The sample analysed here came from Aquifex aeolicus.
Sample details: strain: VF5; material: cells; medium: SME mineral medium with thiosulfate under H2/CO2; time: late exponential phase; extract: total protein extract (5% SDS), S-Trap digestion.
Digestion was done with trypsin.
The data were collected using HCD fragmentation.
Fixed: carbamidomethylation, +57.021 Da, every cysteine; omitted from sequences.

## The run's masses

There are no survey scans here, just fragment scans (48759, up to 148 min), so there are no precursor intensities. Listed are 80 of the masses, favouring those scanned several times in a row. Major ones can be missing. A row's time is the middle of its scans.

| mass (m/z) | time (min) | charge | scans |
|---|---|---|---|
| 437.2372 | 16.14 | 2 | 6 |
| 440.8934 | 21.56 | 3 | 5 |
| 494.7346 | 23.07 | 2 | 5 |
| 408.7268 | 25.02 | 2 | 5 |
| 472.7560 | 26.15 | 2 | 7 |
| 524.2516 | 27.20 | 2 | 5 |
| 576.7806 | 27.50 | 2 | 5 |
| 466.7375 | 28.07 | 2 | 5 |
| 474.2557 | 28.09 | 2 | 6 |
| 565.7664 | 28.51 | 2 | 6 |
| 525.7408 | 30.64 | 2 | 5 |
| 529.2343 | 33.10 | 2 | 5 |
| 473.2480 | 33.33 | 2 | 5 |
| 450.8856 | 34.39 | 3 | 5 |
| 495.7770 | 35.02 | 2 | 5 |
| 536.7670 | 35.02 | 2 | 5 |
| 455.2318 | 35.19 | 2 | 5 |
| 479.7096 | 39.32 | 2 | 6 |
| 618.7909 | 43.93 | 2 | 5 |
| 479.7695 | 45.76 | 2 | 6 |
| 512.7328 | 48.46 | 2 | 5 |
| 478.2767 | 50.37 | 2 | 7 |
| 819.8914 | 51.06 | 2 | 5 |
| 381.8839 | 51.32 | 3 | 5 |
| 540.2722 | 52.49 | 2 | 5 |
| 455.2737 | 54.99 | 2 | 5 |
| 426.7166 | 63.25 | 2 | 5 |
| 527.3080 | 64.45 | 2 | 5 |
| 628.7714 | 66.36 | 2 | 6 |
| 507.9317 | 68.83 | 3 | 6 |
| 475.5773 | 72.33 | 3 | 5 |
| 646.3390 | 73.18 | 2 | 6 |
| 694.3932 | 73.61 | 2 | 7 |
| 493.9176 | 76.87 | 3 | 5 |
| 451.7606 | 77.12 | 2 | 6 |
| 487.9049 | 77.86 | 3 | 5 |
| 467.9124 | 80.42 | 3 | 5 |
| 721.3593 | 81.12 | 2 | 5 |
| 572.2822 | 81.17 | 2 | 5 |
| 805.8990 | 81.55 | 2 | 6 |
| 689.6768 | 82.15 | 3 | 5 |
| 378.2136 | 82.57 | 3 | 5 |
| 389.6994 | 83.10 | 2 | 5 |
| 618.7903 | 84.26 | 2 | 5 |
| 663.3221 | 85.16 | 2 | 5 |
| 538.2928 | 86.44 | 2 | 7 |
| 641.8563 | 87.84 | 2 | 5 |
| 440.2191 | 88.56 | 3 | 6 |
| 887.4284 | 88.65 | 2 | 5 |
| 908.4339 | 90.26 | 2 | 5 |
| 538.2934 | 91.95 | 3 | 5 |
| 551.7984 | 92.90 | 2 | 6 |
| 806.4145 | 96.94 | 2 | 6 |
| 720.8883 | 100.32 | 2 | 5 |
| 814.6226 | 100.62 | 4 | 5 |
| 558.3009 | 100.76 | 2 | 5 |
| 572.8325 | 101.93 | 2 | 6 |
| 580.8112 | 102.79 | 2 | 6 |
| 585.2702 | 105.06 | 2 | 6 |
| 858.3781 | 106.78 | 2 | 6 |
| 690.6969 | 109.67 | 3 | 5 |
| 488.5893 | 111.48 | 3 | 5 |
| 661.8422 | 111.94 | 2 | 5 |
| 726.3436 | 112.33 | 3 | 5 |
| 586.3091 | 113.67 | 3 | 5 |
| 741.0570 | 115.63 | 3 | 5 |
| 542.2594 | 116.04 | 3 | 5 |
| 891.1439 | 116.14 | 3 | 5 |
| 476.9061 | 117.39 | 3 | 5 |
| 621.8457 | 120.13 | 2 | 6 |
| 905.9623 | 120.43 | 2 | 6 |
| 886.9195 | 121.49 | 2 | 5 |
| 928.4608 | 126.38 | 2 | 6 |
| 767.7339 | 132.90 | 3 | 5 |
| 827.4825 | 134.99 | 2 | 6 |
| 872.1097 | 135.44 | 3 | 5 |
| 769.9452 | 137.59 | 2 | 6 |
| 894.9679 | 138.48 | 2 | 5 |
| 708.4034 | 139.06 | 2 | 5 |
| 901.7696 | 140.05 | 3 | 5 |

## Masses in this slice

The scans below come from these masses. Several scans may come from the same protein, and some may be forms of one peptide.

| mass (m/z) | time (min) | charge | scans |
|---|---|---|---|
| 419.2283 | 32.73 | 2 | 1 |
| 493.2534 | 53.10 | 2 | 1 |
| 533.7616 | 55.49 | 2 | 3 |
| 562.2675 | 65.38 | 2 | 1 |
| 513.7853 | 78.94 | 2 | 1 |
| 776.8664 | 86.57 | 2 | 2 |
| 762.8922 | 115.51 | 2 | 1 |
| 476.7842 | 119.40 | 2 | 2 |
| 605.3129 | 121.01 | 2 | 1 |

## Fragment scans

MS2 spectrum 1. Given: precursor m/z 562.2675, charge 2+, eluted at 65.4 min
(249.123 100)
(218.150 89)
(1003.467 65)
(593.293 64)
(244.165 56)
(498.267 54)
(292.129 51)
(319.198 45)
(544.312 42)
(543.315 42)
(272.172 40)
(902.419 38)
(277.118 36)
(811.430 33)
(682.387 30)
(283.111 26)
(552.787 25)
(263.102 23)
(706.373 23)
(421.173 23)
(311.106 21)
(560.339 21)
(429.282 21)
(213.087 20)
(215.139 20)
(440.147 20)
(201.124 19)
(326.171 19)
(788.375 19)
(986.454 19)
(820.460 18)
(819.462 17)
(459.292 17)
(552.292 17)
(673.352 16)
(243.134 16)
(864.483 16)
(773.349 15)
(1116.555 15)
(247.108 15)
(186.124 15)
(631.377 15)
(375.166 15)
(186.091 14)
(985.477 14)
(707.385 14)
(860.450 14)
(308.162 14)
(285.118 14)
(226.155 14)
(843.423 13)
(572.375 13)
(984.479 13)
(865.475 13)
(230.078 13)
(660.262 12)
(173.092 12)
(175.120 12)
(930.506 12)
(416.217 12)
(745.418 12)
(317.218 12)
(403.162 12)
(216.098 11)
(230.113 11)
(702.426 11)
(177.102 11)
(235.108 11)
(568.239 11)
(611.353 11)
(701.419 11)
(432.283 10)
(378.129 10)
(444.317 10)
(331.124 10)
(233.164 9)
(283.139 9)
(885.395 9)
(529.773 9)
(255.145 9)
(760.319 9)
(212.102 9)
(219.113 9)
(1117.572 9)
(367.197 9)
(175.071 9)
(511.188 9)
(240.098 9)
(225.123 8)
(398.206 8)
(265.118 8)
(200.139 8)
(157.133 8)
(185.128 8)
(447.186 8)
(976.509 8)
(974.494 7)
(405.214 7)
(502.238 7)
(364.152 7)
Match: no peptide assigned

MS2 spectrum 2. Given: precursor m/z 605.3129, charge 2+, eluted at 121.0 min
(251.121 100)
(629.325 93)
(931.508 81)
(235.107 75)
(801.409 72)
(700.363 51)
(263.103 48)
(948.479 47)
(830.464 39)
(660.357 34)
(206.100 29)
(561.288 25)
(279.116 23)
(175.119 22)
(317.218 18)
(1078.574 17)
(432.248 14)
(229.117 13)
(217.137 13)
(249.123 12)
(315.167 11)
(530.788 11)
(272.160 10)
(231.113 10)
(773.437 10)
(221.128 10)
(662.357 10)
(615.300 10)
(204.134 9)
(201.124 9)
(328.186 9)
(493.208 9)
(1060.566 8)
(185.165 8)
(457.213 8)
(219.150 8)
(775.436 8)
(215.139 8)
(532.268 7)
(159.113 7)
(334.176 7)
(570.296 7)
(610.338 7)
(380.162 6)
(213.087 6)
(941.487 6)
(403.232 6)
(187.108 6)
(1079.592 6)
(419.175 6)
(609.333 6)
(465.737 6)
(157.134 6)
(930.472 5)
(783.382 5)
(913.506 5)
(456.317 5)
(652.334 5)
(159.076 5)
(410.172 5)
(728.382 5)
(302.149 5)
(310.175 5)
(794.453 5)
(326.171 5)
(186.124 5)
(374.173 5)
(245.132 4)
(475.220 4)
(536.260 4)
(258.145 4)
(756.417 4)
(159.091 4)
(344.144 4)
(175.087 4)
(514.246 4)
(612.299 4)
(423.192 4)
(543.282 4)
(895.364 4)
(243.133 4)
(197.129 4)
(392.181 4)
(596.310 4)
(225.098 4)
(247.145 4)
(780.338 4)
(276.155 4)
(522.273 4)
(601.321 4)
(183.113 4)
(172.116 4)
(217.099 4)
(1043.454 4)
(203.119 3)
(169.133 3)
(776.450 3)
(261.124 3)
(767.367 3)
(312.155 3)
Match: MFTGLVEDLGK
Confidence: 99%
Protein: Riboflavin synthase (ribE, O67604)
Peaks accounted for:
| m/z | ion |
|---|---|
| 186.12 | y2-H2O |
| 187.11 | y2-NH3 |
| 204.13 | y2 |
| 251.12 | a2 |
| 272.16 | int TGL |
| 279.12 | b2 |
| 317.22 | y3 |
| 344.14 | int VED |
| 380.16 | b3 |
| 419.18 | b4-H2O |
| 432.25 | y4 |
| 530.79 | y10-H2O²⁺ |
| 543.28 | y5-H2O |
| 561.29 | y5 |
| 596.31 | p-H2O²⁺ |
| 660.36 | y6 |
| 756.42 | y7-NH3 |
| 773.44 | y7 |
| 830.46 | y8 |
| 913.51 | y9-H2O |
| 931.51 | y9 |
| 1060.57 | y10-H2O |
| 1078.57 | y10 |
Likely co-fragmented peptide: DFFTAPELDR, 2+, precursor 605.79. Ions: y1 175.12, b2 263.10, y3 403.23, b3 410.17, y4 532.27, y5 629.33, y6 700.36, y7 801.41, y8 948.48

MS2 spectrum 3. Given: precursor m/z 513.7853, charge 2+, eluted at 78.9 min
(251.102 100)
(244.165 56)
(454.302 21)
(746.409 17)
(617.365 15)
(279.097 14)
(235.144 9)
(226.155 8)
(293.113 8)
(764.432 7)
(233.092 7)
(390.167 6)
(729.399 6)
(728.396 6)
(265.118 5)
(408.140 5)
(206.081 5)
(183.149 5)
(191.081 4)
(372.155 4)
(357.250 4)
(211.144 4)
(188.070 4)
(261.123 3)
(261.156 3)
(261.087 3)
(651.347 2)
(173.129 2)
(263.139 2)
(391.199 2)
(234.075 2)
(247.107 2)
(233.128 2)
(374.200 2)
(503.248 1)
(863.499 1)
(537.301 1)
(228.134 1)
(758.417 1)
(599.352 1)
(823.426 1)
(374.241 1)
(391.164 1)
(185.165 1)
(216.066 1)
Match: YVINYLNK
Confidence: 90%
Protein: Riboflavin synthase (ribE, O67604)
Peaks accounted for:
| m/z | ion |
|---|---|
| 235.14 | a2 |
| 261.16 | y2 |
| 263.14 | b2 |
| 374.20 | y6-NH3²⁺ |
| 374.24 | y3 |
| 537.30 | y4 |
| 651.35 | y5 |
| 764.43 | y6 |
| 863.50 | y7 |
Likely co-fragmented peptide: DYEYPLPK, 2+, precursor 512.75. Ions: y2 244.17, b2 279.10, y3 357.25, b3 408.14, y4 454.30, y5 617.37, y6 746.41

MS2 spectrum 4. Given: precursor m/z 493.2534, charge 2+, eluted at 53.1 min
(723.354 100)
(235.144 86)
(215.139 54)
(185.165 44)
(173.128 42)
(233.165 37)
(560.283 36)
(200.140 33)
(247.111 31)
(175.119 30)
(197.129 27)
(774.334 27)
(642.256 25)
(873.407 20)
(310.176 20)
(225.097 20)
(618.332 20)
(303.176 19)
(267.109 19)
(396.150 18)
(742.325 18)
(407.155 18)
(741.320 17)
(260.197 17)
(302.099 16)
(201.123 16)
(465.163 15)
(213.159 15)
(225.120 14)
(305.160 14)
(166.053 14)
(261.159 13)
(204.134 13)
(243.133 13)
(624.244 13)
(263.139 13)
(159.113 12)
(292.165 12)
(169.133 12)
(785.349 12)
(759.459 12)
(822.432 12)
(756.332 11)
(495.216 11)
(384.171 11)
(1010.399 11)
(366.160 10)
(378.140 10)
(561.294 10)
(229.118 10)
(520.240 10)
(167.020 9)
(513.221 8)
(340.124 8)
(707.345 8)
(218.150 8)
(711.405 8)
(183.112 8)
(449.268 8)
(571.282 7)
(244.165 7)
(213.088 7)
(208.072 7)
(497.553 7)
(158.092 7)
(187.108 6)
Match: YVYENIGK
Confidence: 35%
Other contenders: another sequence or form (65%)
Protein: Thiosulfate sulfurtransferase (rhdA1, O67170), if the peptide is right
Peaks accounted for:
| m/z | ion |
|---|---|
| 187.11 | y2-NH3 |
| 204.13 | y2 |
| 235.14 | a2 |
| 263.14 | b2 |
| 723.35 | y6 |
| 822.43 | y7 |

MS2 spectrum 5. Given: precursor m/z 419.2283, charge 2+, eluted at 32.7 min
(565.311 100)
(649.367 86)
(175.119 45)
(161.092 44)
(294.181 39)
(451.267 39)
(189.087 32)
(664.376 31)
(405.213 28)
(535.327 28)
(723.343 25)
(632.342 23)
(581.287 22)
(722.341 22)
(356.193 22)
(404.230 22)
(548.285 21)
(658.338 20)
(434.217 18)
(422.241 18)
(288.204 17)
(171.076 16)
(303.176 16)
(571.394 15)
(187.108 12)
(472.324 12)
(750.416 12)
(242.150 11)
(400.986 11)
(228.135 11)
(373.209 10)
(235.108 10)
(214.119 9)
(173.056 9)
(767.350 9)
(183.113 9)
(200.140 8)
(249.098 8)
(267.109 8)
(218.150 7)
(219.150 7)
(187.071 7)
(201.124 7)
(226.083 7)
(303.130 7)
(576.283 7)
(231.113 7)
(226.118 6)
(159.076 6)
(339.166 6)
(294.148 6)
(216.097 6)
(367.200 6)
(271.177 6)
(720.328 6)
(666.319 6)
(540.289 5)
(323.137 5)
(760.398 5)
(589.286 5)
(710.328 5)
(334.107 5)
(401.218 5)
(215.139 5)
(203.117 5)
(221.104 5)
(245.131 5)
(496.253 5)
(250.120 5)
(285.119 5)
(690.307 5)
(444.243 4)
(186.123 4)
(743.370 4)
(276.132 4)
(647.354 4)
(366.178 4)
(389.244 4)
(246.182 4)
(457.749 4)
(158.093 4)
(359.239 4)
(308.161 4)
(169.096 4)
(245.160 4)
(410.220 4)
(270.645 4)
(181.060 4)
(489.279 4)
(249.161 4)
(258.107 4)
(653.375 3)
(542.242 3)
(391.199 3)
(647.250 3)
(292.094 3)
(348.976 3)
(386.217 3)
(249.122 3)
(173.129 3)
Match: STNLQFK
Confidence: 99%
Protein: Riboflavin synthase (ribE, O67604)
Peaks accounted for:
| m/z | ion |
|---|---|
| 161.09 | a2 |
| 171.08 | b2-H2O |
| 189.09 | b2 |
| 285.12 | b3-H2O |
| 294.18 | y2 |
| 303.13 | b3 |
| 356.19 | int NLQ |
| 367.20 | y6-NH3²⁺ |
| 404.23 | y3-H2O |
| 405.21 | y3-NH3 |
| 410.22 | p-H2O²⁺ |
| 422.24 | y3 |
| 535.33 | y4 |
| 632.34 | y5-NH3 |
| 649.37 | y5 |
| 750.42 | y6 |

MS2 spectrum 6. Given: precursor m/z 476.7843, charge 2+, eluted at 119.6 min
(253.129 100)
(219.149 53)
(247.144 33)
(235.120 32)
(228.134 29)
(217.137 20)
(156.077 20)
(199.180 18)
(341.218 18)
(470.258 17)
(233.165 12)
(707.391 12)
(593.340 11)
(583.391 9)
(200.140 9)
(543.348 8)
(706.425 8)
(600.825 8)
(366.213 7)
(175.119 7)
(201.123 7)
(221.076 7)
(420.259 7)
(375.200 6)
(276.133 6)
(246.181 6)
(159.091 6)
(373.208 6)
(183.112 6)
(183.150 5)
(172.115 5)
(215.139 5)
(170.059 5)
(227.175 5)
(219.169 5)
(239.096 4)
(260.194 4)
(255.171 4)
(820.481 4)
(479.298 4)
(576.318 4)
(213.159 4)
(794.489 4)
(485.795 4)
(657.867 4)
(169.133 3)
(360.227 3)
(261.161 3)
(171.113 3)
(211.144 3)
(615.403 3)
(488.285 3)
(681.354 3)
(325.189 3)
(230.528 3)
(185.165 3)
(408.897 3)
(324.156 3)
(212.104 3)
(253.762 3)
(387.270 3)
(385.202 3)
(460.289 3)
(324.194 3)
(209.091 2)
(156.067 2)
Match: VFINIIPH
Confidence: 99%
Protein: Riboflavin synthase (ribE, O67604)
Peaks accounted for:
| m/z | ion |
|---|---|
| 156.08 | y1 |
| 219.15 | a2 |
| 235.12 | y2-H2O |
| 247.14 | b2 |
| 253.13 | y2 |
| 341.22 | int INI |
| 360.23 | b3 |
| 366.21 | y3 |
| 375.20 | int FIN |
| 479.30 | y4 |
| 488.29 | int FINI |
| 576.32 | y5-NH3 |
| 593.34 | y5 |
| 706.43 | y6 |

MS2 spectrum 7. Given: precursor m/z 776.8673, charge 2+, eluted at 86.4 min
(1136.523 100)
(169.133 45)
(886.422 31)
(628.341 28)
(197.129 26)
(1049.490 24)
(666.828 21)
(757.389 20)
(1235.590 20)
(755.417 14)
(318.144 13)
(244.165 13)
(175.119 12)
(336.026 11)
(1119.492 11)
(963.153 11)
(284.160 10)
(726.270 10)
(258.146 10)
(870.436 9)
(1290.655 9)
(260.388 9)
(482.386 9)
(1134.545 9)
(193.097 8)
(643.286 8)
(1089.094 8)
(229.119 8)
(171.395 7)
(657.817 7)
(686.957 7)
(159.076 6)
Match: GYPVSYEEPEINR
Confidence: 99%
Protein: Thiosulfate sulfurtransferase (rhdA1, O67170)
Peaks accounted for:
| m/z | ion |
|---|---|
| 169.13 | int PV-CO |
| 175.12 | y1 |
| 193.10 | a2 |
| 197.13 | int PV |
| 284.16 | int PVS |
| 318.14 | b3 |
| 628.34 | y5 |
| 657.82 | y11-H2O²⁺ |
| 666.83 | y11²⁺ |
| 757.39 | y6 |
| 886.42 | y7 |
| 1049.49 | y8 |
| 1119.49 | y9-NH3 |
| 1136.52 | y9 |
| 1235.59 | y10 |

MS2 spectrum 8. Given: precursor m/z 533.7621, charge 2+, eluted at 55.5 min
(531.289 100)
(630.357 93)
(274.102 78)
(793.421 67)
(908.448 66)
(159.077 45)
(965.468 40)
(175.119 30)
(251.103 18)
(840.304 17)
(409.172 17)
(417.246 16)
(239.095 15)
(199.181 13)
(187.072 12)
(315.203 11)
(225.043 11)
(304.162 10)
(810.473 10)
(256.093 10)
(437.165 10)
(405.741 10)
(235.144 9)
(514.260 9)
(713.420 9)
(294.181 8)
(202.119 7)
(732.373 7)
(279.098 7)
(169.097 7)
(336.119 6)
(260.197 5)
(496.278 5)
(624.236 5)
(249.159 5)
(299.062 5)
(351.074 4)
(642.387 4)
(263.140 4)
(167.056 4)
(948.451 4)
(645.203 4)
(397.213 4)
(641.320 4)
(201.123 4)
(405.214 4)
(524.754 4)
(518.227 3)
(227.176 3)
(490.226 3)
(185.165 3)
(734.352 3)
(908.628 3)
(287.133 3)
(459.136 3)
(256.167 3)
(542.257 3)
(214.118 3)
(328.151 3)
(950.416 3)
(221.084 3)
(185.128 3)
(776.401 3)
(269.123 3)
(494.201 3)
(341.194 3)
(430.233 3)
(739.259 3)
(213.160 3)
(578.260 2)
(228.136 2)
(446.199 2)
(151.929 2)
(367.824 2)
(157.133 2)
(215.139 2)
Match: TGDYVNLER
Confidence: 99%
Protein: Riboflavin synthase (ribE, O67604)
Peaks accounted for:
| m/z | ion |
|---|---|
| 159.08 | b2 |
| 175.12 | y1 |
| 214.12 | int VN |
| 228.14 | int NL |
| 235.14 | int YV-CO |
| 251.10 | int DY-CO |
| 256.09 | b3-H2O |
| 263.14 | int YV |
| 274.10 | b3 |
| 279.10 | int DY |
| 287.13 | y2-NH3 |
| 304.16 | y2 |
| 336.12 | int GDY |
| 397.21 | y6²⁺ |
| 409.17 | a4 |
| 417.25 | y3 |
| 437.17 | b4 |
| 514.26 | y4-NH3 |
| 518.23 | b5-H2O |
| 524.75 | p-H2O²⁺ |
| 531.29 | y4 |
| 630.36 | y5 |
| 776.40 | y6-NH3 |
| 793.42 | y6 |
| 908.45 | y7 |
| 948.45 | y8-NH3 |
| 965.47 | y8 |

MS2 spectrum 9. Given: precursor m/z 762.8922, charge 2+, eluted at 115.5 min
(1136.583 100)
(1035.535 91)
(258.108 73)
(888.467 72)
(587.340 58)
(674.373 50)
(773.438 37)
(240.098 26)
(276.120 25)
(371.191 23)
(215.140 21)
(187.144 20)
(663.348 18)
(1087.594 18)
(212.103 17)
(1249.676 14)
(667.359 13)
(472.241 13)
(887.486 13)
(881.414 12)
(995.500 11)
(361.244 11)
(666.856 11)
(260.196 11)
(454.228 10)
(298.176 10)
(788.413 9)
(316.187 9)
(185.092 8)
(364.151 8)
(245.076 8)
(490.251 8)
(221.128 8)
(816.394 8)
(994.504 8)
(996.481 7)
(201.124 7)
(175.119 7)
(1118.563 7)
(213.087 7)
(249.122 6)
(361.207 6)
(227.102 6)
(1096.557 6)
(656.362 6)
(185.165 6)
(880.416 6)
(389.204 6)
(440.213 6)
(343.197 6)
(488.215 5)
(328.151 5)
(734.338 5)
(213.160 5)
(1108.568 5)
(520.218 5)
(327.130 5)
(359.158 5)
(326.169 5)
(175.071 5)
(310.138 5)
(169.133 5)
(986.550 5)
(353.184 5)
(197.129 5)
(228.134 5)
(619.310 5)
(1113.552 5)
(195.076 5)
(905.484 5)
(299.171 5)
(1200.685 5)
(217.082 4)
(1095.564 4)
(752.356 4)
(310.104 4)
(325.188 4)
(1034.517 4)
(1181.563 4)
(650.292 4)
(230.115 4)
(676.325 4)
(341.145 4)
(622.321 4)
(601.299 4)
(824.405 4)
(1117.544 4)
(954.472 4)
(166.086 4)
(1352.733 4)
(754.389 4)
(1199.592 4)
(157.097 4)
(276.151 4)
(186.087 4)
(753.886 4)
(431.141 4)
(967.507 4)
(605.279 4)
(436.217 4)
Match: SSTLTFDVSPETLK
Confidence: 99%
Protein: Riboflavin synthase (ribE, O67604)
Peaks accounted for:
| m/z | ion |
|---|---|
| 157.10 | int SP-CO |
| 175.07 | b2 |
| 185.09 | int SP |
| 187.14 | int TL-CO |
| 197.13 | int TL-H2O |
| 215.14 | int TL |
| 221.13 | int TF-CO |
| 227.10 | int PE |
| 249.12 | int TF |
| 258.11 | b3-H2O |
| 260.20 | y2 |
| 276.12 | b3 |
| 298.18 | int TLT-H2O |
| 310.14 | int PET-H2O |
| 316.19 | int TLT |
| 328.15 | int PET |
| 361.21 | a4 |
| 361.24 | y3 |
| 364.15 | int TFD |
| 371.19 | b4-H2O |
| 389.20 | b4 |
| 472.24 | b5-H2O |
| 490.25 | b5 |
| 587.34 | y5 |
| 619.31 | b6-H2O |
| 656.36 | y6-H2O |
| 666.86 | y12-H2O²⁺ |
| 667.36 | y12-H2O²⁺ M+1 |
| 674.37 | y6 |
| 734.34 | b7-H2O |
| 753.89 | p-H2O²⁺ |
| 754.39 | p-NH3²⁺ |
| 773.44 | y7 |
| 888.47 | y8 |
| 1035.54 | y9 |
| 1118.56 | y10-H2O |
| 1136.58 | y10 |
| 1249.68 | y11 |

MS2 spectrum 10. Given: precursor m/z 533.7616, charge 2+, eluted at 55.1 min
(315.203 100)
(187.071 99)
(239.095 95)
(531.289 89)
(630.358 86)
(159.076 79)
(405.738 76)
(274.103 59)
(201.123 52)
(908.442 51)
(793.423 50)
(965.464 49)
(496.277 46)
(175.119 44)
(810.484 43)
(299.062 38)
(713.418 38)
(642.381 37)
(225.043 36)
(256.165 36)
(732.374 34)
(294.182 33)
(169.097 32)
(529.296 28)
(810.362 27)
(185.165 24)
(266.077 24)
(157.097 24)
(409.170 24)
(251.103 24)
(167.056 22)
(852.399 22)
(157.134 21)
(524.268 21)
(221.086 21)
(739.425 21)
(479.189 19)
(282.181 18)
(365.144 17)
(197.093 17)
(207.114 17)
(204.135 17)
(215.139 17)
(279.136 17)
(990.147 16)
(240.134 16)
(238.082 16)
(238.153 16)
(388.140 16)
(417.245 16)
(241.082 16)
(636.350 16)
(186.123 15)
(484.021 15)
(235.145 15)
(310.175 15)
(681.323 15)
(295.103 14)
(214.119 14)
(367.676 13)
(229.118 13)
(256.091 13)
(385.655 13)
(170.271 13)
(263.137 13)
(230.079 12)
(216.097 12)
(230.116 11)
The same precursor as scan 8 and at about the same time. The peaks in common include that scan's b3, y1, y3, y4, y5, y6, y7 and y8.
Match: TGDYVNLER
Confidence: 99%
Protein: Riboflavin synthase (ribE, O67604)
Peaks accounted for:
| m/z | ion |
|---|---|
| 159.08 | b2 |
| 175.12 | y1 |
| 256.09 | b3-H2O |
| 274.10 | b3 |
| 417.25 | y3 |
| 531.29 | y4 |
| 630.36 | y5 |
| 793.42 | y6 |
| 908.44 | y7 |
| 965.46 | y8 |

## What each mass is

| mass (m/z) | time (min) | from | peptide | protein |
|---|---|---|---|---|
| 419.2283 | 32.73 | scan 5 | STNLQFK | ribE |
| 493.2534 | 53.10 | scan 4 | YVYENIGK (only a guess) | rhdA1, if the peptide is right |
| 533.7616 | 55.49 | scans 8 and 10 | TGDYVNLER | ribE |
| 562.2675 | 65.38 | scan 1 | unassigned | - |
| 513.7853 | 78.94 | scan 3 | YVINYLNK | ribE |
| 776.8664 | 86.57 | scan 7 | GYPVSYEEPEINR | rhdA1 |
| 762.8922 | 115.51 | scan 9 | SSTLTFDVSPETLK | ribE |
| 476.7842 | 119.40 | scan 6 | VFINIIPH | ribE |
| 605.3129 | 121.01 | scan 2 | MFTGLVEDLGK | ribE |

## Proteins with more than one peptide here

- Scans 2, 3, 5, 6, 8, 9 and 10: 6 peptides of Riboflavin synthase (ribE, O67604). These scans cover residues 1-11, 53-66, 75-83, 153-160, 164-170 and 186-193 of its 207 residues.